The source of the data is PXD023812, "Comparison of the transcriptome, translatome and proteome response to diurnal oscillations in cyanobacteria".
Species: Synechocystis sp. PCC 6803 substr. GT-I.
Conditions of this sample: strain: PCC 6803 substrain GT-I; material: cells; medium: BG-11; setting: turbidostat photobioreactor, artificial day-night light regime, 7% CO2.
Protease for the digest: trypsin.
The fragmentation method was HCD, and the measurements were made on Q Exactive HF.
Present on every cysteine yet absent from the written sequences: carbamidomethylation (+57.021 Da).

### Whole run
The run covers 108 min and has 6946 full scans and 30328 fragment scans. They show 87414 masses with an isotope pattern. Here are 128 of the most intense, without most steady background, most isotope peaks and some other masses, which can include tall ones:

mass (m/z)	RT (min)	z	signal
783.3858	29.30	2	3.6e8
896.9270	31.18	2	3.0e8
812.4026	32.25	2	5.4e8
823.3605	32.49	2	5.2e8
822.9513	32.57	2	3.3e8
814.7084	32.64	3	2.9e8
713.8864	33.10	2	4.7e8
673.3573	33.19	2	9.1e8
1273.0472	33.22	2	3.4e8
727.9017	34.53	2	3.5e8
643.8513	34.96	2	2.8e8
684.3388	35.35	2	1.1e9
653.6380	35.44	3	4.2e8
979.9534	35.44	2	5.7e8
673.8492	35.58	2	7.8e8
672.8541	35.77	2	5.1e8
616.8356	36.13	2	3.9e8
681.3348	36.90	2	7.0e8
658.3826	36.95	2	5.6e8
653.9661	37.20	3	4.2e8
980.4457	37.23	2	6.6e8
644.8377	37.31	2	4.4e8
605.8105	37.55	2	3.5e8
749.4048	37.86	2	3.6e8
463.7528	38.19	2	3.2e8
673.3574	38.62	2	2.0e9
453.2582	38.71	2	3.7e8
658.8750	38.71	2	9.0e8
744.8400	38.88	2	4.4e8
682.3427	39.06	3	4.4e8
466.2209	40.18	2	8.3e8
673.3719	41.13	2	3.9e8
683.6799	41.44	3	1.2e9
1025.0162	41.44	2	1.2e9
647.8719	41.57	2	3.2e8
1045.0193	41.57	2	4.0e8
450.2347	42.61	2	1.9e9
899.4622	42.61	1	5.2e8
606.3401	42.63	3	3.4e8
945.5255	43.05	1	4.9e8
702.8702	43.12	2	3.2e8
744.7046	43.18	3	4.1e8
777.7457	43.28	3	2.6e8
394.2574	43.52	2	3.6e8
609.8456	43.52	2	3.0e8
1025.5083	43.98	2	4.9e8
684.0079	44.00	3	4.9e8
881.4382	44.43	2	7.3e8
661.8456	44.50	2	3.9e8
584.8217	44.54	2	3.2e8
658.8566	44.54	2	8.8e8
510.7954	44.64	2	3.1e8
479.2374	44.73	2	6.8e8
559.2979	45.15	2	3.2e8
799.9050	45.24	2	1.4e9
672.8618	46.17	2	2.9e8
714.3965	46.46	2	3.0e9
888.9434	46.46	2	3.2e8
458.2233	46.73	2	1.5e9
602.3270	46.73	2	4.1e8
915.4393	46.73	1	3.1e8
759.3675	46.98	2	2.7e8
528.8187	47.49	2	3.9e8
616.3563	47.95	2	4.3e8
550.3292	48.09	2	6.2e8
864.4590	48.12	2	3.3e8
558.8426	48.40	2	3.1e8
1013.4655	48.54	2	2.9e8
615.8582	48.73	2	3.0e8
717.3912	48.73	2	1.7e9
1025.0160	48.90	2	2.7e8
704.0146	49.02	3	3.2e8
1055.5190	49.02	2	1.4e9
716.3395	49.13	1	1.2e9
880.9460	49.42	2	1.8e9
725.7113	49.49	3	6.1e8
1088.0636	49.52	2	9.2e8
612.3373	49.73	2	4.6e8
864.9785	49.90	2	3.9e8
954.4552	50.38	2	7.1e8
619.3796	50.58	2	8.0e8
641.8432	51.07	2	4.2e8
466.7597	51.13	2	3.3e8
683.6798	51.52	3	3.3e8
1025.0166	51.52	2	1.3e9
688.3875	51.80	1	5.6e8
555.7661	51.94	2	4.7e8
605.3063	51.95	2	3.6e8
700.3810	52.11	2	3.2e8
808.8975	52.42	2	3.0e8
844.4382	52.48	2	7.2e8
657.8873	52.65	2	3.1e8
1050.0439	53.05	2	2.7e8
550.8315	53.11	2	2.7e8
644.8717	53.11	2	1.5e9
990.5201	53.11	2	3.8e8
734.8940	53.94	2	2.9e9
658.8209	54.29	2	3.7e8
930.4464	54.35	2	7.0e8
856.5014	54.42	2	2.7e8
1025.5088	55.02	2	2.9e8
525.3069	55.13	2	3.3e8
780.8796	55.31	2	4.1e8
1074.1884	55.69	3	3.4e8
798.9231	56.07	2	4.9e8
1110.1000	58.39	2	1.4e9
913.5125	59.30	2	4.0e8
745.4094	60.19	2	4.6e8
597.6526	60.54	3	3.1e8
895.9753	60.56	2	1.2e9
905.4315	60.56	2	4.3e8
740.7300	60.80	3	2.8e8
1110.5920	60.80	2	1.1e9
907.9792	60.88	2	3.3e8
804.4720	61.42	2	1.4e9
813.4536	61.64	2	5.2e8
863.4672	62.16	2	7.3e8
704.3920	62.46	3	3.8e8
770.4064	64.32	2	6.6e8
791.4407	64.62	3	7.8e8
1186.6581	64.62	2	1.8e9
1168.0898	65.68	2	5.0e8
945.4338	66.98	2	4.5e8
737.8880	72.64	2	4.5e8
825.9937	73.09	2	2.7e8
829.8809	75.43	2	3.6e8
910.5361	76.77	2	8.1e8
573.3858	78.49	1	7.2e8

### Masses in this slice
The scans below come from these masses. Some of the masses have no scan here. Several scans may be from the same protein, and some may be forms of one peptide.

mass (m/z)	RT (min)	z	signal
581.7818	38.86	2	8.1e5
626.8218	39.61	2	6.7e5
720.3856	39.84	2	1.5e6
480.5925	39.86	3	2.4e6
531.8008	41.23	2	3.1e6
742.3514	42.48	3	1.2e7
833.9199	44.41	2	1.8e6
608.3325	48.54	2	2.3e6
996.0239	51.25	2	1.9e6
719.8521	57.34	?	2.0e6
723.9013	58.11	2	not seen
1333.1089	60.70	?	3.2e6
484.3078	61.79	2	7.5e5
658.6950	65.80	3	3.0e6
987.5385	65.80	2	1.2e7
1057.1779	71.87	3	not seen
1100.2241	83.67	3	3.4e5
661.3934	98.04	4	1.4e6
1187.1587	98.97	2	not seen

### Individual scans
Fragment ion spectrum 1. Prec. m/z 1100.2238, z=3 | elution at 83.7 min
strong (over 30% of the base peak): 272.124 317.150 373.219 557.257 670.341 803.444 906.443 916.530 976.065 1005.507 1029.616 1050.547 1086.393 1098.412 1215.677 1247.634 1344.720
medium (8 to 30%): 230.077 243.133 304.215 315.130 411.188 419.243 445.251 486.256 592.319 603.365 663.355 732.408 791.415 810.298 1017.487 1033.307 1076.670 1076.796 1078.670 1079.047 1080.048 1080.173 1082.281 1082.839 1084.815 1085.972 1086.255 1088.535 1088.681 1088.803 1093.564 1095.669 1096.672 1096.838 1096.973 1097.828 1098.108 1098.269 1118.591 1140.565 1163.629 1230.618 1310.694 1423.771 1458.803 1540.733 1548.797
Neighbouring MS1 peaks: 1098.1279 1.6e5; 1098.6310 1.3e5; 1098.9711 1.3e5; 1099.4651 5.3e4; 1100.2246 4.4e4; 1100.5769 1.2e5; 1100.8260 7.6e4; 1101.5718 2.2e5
Interpretation: unidentified

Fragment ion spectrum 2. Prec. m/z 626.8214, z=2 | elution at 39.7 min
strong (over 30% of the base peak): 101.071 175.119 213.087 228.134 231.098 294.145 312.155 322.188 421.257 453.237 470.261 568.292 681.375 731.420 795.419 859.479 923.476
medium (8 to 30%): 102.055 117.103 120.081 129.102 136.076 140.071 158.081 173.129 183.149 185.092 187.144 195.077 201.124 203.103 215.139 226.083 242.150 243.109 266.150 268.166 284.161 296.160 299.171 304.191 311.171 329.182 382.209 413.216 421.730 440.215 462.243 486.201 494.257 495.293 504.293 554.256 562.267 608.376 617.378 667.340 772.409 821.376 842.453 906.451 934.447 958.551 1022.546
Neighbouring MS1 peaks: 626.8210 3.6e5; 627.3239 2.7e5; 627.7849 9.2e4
Interpretation: ETVQNLM[Oxidation]VFR, probability 99%
From: Glucose-6-phosphate 1-dehydrogenase (zwf, P73411)
Marked peaks:
795.419,y6+
213.087,b2-H2O+
923.476,y7+
859.479,y7-CH4SO+
731.420,y6-CH4SO+
175.119,y1+
322.188,y2+
312.155,b3-H2O+
568.292,y4+
101.071,imm(Q)
681.375,y5+
228.134,internal VQ
231.098,b2+
421.257,y3+
906.451,y7-NH3+
203.103,a2+
1022.546,y8+
504.293,y4-CH4SO+
617.378,y5-CH4SO+
173.129,internal TV-CO
958.551,y8-CH4SO+
329.182,internal TVQ
120.081,imm(F)
201.124,internal TV
102.055,a1+
243.109,internal QN
667.340,b6-H2O+
440.215,b4-H2O+
554.256,b5-H2O+
311.171,internal TVQ-H2O
462.243,y7++

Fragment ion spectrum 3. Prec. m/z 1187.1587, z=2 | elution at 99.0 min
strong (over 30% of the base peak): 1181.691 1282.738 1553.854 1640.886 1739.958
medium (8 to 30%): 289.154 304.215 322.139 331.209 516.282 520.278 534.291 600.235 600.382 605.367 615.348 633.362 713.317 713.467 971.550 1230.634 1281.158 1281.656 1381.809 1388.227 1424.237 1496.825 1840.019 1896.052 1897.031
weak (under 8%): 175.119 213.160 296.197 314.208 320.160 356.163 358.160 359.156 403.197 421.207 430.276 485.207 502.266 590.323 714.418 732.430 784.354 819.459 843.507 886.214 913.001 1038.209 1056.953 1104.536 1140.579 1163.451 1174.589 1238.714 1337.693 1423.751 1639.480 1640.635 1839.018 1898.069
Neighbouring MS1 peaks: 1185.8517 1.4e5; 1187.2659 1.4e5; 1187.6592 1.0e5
Interpretation: no confident match
Seems to contain ions of: LVTYGVVSGDVTPIEEIGLVGVR (2+), giving y1+ 175.119, b2+ 213.160, b3+ 314.208, y3+ 331.209, y4+ 430.276, b5+ 534.291, y6+ 600.382, b6+ 633.362, y7+ 713.467, b7+ 732.430, b8+ 819.459, y9+ 971.550, y11+ 1181.691, y12+ 1282.738, y13+ 1381.809, y14+ 1496.825, y15+ 1553.854, y16+ 1640.886, y17+ 1739.958, y18+ 1839.018, y19+ 1896.052

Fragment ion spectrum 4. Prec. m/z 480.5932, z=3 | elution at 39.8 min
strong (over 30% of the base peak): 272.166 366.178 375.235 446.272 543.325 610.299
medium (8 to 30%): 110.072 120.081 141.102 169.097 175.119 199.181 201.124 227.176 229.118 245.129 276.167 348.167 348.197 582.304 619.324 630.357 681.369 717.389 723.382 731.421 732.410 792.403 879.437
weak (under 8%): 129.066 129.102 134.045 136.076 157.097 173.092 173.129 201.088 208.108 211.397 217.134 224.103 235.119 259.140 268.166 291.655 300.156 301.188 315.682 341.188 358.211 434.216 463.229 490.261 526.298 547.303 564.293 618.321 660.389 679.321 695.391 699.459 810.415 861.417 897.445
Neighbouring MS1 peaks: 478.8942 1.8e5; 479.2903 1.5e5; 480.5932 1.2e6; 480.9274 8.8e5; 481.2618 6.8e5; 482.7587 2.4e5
Interpretation: DLHPFISSPAVTR, probability 99%
From: Uncharacterized AAA domain-containing protein ycf46 (slr0374, Q55589)
Marked peaks:
543.325,y5+
272.166,y5++
446.272,y4+
366.178,b3+
375.235,y3+
610.299,b5+
110.072,imm(H)
792.403,b7-H2O+
723.382,b6+
201.124,a2+
717.389,y7+
175.119,y1+
630.357,y6+
169.097,internal PA
245.129,internal PF
141.102,internal PA-CO
276.167,y2+
120.081,imm(F)
582.304,a5+
348.167,b3-H2O+
229.118,b2+
879.437,b8-H2O+
217.134,internal PF-CO
695.391,a6+
259.140,y2-NH3+
358.211,y3-NH3+
810.415,b7+
315.682,y6++
235.119,internal HP
463.229,b4+
526.298,y5-NH3+
268.166,internal PAV
897.445,b8+

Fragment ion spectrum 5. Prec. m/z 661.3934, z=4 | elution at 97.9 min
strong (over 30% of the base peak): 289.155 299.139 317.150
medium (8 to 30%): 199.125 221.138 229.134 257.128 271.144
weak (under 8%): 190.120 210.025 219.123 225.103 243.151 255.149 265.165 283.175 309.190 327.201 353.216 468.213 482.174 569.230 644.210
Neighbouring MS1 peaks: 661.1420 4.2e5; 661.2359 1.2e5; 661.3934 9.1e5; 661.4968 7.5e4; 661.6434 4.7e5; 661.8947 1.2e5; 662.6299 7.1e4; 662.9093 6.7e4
Interpretation: not identified

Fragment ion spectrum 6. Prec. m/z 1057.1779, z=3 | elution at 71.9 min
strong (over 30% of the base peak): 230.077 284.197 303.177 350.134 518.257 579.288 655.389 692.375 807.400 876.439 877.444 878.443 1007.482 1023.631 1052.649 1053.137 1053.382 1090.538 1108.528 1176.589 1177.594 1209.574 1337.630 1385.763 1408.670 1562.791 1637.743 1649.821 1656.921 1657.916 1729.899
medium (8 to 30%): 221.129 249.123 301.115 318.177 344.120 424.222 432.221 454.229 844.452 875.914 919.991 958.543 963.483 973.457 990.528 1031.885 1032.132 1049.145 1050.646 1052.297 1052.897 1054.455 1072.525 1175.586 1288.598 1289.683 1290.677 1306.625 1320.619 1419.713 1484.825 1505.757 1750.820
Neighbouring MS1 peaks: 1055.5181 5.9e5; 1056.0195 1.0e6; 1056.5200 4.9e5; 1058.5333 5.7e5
Interpretation: TFAGELGDSLVSEILNN[Deamidated]AQTTEADIFEQR, probability 55%; else TFAGELGDSLVSEILN[Deamidated]NAQTTEADIFEQR, probability 30%
From: Putative pyruvate-flavodoxin oxidoreductase (nifJ, P52965)
Marked peaks (top candidate):
1209.574,y10+
878.443,y7+
1108.528,y9+
579.288,y4+
1637.743,y14+
1007.482,y8+
1337.630,y11+
1408.670,y12+
303.177,y2+
692.375,y5+
807.400,y6+
230.077,internal NN[Deamidated]
1090.538,b11+
432.221,y3+
221.129,a2+
875.914,y15++
973.457,b10-H2O+
1306.625,b13+
249.123,b2+
1750.820,y15+
1320.619,y11-NH3+
1288.598,b13-H2O+
1072.525,b11-H2O+
1419.713,b14+
301.115,internal NN[Deamidated]A

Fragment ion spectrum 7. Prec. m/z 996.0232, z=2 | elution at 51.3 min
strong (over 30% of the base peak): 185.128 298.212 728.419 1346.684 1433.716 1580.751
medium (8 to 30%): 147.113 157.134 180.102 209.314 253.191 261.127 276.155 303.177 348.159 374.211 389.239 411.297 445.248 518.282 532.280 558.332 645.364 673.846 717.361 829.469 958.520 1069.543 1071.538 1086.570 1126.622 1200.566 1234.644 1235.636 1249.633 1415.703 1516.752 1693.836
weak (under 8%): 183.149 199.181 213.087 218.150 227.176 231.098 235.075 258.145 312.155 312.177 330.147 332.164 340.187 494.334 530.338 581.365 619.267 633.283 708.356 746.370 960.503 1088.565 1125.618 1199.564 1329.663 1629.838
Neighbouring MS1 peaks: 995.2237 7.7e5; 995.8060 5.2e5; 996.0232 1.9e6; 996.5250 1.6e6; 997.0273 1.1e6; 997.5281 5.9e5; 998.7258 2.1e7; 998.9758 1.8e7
Interpretation: AIILM[Oxidation]SPYQETPIELEK, probability 99%
From: Uncharacterized AAA domain-containing protein ycf46 (slr0374, Q55589)
Marked peaks:
1346.684,y11+
1433.716,y12+
298.212,b3+
728.419,y6+
185.128,b2+
1580.751,y13+
829.469,y7+
411.297,b4+
157.134,a2+
389.239,y3+
348.159,internal LM[Oxidation]S
261.127,internal LM[Oxidation]
1516.752,y13-CH4SO+
518.282,y4+
673.846,y11++
1086.570,y9+
374.211,internal ILM[Oxidation]
1249.633,y10+
558.332,b5+
1693.836,y14+
276.155,y2+
147.113,y1+
717.361,y12++
1069.543,y9-NH3+
645.364,b6+
1415.703,y12-H2O+
258.145,y2-H2O+
235.075,internal M[Oxidation]S
960.503,y16++
708.356,y12-H2O++
227.176,internal II
1329.663,y11-NH3+
530.338,a5+
581.365,b6-CH4SO+
330.147,internal LM[Oxidation]S-H2O
199.181,internal II-CO
340.187,internal PIE
1629.838,y14-CH4SO+
213.087,internal ET-H2O
231.098,internal ET
494.334,b5-CH4SO+

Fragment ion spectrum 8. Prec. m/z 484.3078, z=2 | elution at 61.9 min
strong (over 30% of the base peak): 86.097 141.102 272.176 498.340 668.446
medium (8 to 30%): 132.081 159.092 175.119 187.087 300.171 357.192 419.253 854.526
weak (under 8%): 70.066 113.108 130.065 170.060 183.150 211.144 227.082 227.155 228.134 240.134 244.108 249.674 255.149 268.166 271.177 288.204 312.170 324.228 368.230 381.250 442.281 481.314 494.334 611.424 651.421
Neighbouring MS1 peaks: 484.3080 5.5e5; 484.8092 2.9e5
Interpretation: LWGLPLLR, probability 99%
From: Uncharacterized AAA domain-containing protein ycf46 (slr0374, Q55589)
Marked peaks:
668.446,y6+
86.097,imm(L/I)
498.340,y4+
272.176,a2+
300.171,b2+
357.192,b3+
159.092,imm(W)
175.119,y1+
854.526,y7+
419.253,y7-NH3++
481.314,y4-NH3+
244.108,internal WG
611.424,y5+
211.144,internal LP
271.177,y2-NH3+
249.674,y4++
70.066,imm(P)
324.228,internal LPL
183.150,internal LP-CO
268.166,internal GLP
381.250,internal GLPL
288.204,y2+
651.421,y6-NH3+

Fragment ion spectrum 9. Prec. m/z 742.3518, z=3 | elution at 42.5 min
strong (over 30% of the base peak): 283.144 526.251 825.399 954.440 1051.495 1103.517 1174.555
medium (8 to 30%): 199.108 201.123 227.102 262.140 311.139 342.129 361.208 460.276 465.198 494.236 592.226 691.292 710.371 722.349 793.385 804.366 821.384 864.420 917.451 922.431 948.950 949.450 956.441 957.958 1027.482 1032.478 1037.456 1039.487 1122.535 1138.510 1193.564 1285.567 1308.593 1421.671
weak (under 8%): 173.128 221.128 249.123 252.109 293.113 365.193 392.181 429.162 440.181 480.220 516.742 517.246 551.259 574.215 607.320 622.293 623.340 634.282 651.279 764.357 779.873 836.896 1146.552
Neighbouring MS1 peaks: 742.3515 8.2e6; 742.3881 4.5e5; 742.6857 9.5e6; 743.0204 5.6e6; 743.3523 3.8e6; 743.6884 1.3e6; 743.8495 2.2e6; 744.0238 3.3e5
Interpretation: FYEINHLDAAPEDSYVVDK, probability 99%
From: Large ribosomal subunit protein bL21 (rplU, P74266)
Marked peaks:
283.144,a2+
526.251,y9++
1051.495,y9+
1174.555,b10+
825.399,y7+
1103.517,b9+
954.440,y8+
262.140,y2+
311.139,b2+
361.208,y3+
957.958,y17++
1032.478,b8+
710.371,y6+
460.276,y4+
199.108,internal PE-CO
342.129,internal PED
691.292,internal PEDSYV
227.102,internal PE
1308.593,y12+
592.226,internal PEDSY
1122.535,y10+
949.450,y17-NH3++
804.366,b6+
1039.487,y18++
917.451,b7+
494.236,internal EINH
1193.564,y11+
1421.671,y13+
948.950,y17-H2O++
465.198,internal DSYV
293.113,internal YE
517.246,y9-H2O++
429.162,internal PEDS
365.193,internal INH
1146.552,a10+
836.896,y15++
516.742,b8++
623.340,y5+
779.873,y14++
440.181,b3+
252.109,internal NH
480.220,internal NHLD
Further peaks fit a co-eluting peptide: VTFTDTGLESEMR (2+), giving b2+ 201.123, y5+ 651.279, y6+ 764.357, y7+ 821.384, y8+ 922.431, y9+ 1037.456, y10+ 1138.510, y11+ 1285.567

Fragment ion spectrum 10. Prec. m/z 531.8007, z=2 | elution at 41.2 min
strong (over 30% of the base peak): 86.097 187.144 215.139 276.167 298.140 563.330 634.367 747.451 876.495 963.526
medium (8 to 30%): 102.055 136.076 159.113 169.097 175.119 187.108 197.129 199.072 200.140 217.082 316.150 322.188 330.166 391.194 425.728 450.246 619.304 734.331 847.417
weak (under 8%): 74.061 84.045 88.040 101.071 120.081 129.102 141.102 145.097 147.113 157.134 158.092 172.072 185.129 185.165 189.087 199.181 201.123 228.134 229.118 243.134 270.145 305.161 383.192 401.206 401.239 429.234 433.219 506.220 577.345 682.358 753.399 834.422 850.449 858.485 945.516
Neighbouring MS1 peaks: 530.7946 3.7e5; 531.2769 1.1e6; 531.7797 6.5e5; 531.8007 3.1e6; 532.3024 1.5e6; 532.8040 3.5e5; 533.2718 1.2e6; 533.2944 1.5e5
Interpretation: VSEIAIQFR, probability 99%
From: Glucose-6-phosphate 1-dehydrogenase (zwf, P73411)
Marked peaks:
634.367,y5+
86.097,imm(L/I)
747.451,y6+
298.140,b3-H2O+
563.330,y4+
876.495,y7+
215.139,internal EI-CO
963.526,y8+
187.108,b2+
159.113,a2+
450.246,y3+
169.097,b2-H2O+
102.055,imm(E)
316.150,b3+
175.119,y1+
217.082,internal SE
322.188,y2+
199.072,internal SE-H2O
330.166,internal SEI
120.081,imm(F)
185.129,internal IA
84.045,imm(E-H2O)
189.087,internal SE-CO
157.134,internal IA-CO
101.071,imm(Q)
401.206,internal SEIA
433.219,y3-NH3+
243.134,internal EI
401.239,a4+
945.516,y8-H2O+
858.485,y7-H2O+
305.161,y2-NH3+
158.092,y1-NH3+
429.234,b4+

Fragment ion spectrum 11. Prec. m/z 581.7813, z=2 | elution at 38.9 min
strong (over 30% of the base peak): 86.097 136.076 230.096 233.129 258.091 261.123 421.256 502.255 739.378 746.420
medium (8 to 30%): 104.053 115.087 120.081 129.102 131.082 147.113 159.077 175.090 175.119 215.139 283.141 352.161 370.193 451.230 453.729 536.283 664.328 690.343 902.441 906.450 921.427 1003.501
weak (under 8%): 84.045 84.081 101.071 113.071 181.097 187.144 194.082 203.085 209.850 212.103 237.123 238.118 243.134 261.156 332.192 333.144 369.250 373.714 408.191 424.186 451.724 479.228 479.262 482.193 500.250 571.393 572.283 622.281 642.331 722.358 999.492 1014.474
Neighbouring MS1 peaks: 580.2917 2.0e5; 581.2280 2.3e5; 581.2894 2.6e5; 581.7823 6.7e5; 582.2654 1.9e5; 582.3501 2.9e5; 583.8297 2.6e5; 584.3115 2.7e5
Interpretation: YPYPYFANK, probability 99%
From: Sll1387 protein (sll1387, P74150)
Marked peaks:
136.076,imm(Y)
233.129,a2+
739.378,y6+
261.123,b2+
129.102,y1-H2O+
120.081,imm(F)
902.441,y7+
370.193,y6++
147.113,y1+
479.262,y4+
261.156,y2+
408.191,internal PYF
84.081,imm(K-NH3)
500.250,y8++
332.192,y3+
479.228,internal PYFA
642.331,y5+
722.358,y6-NH3+
424.186,b3+
451.724,y7++
999.492,y8+

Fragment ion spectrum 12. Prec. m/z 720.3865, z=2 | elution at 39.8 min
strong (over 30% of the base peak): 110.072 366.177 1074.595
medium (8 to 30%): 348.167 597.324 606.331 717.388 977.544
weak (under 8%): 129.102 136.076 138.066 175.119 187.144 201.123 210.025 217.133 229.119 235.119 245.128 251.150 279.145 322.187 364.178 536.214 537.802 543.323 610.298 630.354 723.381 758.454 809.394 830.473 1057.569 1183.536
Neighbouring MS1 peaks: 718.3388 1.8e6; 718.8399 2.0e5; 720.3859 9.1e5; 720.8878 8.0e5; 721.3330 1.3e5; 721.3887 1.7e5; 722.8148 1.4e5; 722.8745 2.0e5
The same neutral mass as scan 4, in a different charge state and at about the same time. The peaks in common include that scan's b2+, b3+, b5+, b6+, y1+, y5+, y6+ and y7+.
Interpretation: DLHPFISSPAVTR, probability 99%
From: Uncharacterized AAA domain-containing protein ycf46 (slr0374, Q55589)
Marked peaks:
1074.595,y10+
366.177,b3+
110.072,imm(H)
348.167,b3-H2O+
597.324,y11-H2O++
717.388,y7+
977.544,y9+
606.331,y11++
830.473,y8+
537.802,y10++
201.123,a2+
235.119,internal HP
245.128,internal PF
251.150,internal LH
175.119,y1+
229.119,b2+
543.323,y5+
630.354,y6+
1057.569,y10-NH3+
217.133,internal PF-CO
610.298,b5+
723.381,b6+

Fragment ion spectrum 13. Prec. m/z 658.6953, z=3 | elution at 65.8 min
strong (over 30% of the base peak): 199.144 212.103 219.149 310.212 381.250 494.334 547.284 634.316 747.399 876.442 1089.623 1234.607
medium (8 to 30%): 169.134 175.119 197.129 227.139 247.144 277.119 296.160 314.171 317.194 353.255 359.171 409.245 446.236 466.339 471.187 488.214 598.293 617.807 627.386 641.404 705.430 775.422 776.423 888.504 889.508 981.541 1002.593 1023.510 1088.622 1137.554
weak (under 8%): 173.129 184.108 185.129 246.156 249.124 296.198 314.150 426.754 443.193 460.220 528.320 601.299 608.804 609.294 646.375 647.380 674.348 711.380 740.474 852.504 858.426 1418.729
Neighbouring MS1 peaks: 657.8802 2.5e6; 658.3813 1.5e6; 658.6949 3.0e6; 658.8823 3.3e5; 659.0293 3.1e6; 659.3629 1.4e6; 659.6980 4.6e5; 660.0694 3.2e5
Interpretation: FVPVLAIPNFELSTEAAR, probability 99%
From: Homoserine kinase (thrB, P73646)
Marked peaks:
634.316,y6+
381.250,internal PVLA
747.399,y7+
1234.607,y11+
494.334,internal PVLAI
219.149,a2+
876.442,y8+
212.103,internal PN
310.212,internal PVL
547.284,y5+
197.129,internal VP
169.134,internal VP-CO
1023.510,y9+
488.214,internal PNFE
617.807,y11++
317.194,y3+
627.386,b6+
446.236,y4+
247.144,b2+
1137.554,y10+
175.119,y1+
359.171,internal PNF
277.119,internal FE
740.474,b7+
601.299,internal PNFEL
609.294,y11-NH3++
858.426,y8-H2O+
296.198,internal VPV
1418.729,y13+
246.156,y2+
185.129,internal LA
608.804,y11-H2O++
674.348,y12++
184.108,internal PN-CO
249.124,internal FE-CO

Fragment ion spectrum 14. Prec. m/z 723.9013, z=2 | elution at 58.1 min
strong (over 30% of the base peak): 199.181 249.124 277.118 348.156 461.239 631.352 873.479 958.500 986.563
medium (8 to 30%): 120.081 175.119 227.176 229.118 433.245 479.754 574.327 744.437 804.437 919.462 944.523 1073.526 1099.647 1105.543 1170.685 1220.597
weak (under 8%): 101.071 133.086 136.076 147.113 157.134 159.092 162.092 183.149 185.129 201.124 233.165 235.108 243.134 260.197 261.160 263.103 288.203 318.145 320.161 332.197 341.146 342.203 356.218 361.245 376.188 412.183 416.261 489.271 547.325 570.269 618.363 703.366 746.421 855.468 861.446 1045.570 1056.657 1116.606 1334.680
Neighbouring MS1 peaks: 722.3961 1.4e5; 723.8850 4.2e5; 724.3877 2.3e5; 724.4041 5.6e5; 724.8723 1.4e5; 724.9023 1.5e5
Interpretation: [Delta:H(2)C(2)]-SYAIIEIGGTQIR, probability 85%
From: Large ribosomal subunit protein bL21 (rplU, P74266)
Marked peaks:
348.156,b3+
986.563,y9+
873.479,b8+
199.181,internal II-CO
277.118,b2+
631.352,y6+
249.124,a2+
461.239,b4+
227.176,internal II
744.437,y7+
574.327,b5+
1170.685,y11+
1099.647,y10+
175.119,y1+
433.245,a4+
703.366,b6+
185.129,internal AI
157.134,internal AI-CO
320.161,a3+
136.076,imm(Y)
855.468,b8-H2O+
288.203,y2+
243.134,internal IE
235.108,internal YA
101.071,imm(Q)
356.218,internal IIE
416.261,y3+

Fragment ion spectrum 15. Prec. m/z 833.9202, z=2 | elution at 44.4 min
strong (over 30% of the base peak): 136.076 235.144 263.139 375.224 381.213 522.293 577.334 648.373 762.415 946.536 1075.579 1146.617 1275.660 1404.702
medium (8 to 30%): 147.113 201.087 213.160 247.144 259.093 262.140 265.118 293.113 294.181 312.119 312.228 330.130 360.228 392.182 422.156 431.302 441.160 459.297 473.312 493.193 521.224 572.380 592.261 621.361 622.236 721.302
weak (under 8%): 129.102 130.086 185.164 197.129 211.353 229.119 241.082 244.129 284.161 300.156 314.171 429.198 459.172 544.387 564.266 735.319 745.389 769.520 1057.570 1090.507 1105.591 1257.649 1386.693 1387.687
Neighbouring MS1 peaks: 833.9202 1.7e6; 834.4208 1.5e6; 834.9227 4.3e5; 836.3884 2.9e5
Interpretation: VYEEAELANAPVSFK, probability 99%
From: Putative pyruvate-flavodoxin oxidoreductase (nifJ, P52965)
Marked peaks:
577.334,y5+
235.144,a2+
136.076,imm(Y)
946.536,y9+
263.139,b2+
762.415,y7+
1075.579,y10+
1146.617,y11+
381.213,y3+
1404.702,y13+
648.373,y6+
1275.660,y12+
293.113,internal YE
392.182,b3+
422.156,internal YEE
330.130,internal EEA
493.193,internal YEEA
259.093,internal EE
201.087,internal EA
721.302,b6+
147.113,y1+
312.119,internal EEA-H2O
592.261,b5+
294.181,y2+
265.118,internal YE-CO
521.224,b4+
1090.507,b10+
241.082,internal EE-H2O
314.171,internal AEL
130.086,y1-NH3+
1057.570,y10-H2O+
459.172,internal EEAE
1387.687,y13-H2O+ isotope
1386.693,y13-H2O+
129.102,y1-H2O+
284.161,internal PVS
745.389,y7-NH3+
564.266,a5+
1257.649,y12-H2O+
197.129,internal PV

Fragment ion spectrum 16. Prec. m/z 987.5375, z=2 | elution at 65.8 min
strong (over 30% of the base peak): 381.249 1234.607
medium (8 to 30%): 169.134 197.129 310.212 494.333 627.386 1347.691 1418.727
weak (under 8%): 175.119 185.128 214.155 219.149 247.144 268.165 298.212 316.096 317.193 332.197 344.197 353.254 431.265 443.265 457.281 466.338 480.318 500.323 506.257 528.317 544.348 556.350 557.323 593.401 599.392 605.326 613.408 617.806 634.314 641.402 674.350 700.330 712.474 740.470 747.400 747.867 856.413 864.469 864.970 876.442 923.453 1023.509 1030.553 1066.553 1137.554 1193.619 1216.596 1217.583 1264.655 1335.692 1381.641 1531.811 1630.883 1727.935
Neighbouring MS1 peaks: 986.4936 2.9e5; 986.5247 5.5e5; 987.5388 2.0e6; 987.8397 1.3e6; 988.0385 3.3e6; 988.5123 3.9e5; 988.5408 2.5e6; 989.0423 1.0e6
The same neutral mass as scan 13, in a different charge state and at about the same time. Recurring here: that scan's y7+, y8+, y9+, y10+, y11+, y11++, y12++ and y13+.
Interpretation: FVPVLAIPNFELSTEAAR, probability 99%
From: Homoserine kinase (thrB, P73646)
Marked peaks:
1234.607,y11+
381.249,internal PVLA
310.212,internal PVL
1418.727,y13+
197.129,internal VP
1347.691,y12+
494.333,internal PVLAI
627.386,b6+
169.134,internal VP-CO
1531.811,y14+
219.149,a2+
1727.935,y16+
344.197,b3+
247.144,b2+
740.470,b7+
617.806,y11++
556.350,b5+
1217.583,y11-NH3+
747.400,y7+
443.265,b4+
599.392,a6+
1137.554,y10+
876.442,y8+
317.193,y3+
185.128,internal LA
634.314,y6+
1023.509,y9+
1630.883,y15+
864.970,y16++ isotope
298.212,internal LAI
1216.596,y11-H2O+
175.119,y1+
864.469,y16++
712.474,a7+
674.350,y12++

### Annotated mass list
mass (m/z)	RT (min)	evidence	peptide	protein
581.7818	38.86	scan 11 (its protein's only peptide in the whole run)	YPYPYFANK	Sll1387 protein (P74150) (rests on one peptide)
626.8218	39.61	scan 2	ETVQNLM[Oxidation]VFR	zwf
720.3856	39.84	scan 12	DLHPFISSPAVTR	Uncharacterized AAA domain-containing protein ycf46 (Q55589)
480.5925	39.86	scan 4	DLHPFISSPAVTR	Uncharacterized AAA domain-containing protein ycf46 (Q55589)
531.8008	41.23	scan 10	VSEIAIQFR	zwf
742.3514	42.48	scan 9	FYEINHLDAAPEDSYVVDK	rplU
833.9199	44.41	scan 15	VYEEAELANAPVSFK	nifJ
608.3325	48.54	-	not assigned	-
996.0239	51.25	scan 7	AIILM[Oxidation]SPYQETPIELEK	Uncharacterized AAA domain-containing protein ycf46 (Q55589)
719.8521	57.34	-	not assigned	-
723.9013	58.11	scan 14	[Delta:H(2)C(2)]-SYAIIEIGGTQIR	rplU
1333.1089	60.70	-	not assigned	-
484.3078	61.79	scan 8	LWGLPLLR	Uncharacterized AAA domain-containing protein ycf46 (Q55589)
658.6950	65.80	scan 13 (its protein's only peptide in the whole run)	FVPVLAIPNFELSTEAAR	thrB (rests on one peptide)
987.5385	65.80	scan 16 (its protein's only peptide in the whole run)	FVPVLAIPNFELSTEAAR	thrB (rests on one peptide)
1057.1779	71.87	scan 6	TFAGELGDSLVSEILNN[Deamidated]AQTTEADIFEQR (uncertain)	nifJ
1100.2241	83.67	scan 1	not assigned	-
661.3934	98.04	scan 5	not assigned	-
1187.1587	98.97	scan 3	not assigned	-

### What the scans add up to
- Scans 2 and 10: 2 peptides of Glucose-6-phosphate 1-dehydrogenase (zwf, P73411). These scans cover residues 202-211 and 365-373 of its 509 residues.
- Scans 4, 7, 8 and 12: 3 peptides of Uncharacterized AAA domain-containing protein ycf46 (slr0374, Q55589). These scans cover residues 88-100, 115-131 and 281-288 of its 501 residues.
- Scans 6 and 15: 2 peptides of Putative pyruvate-flavodoxin oxidoreductase (nifJ, P52965). These scans cover residues 709-723 and 904-932 of its 1199 residues.
- Scans 9 and 14: 2 peptides of Large ribosomal subunit protein bL21 (rplU, P74266). These scans cover residues 2-14 and 20-38 of its 124 residues.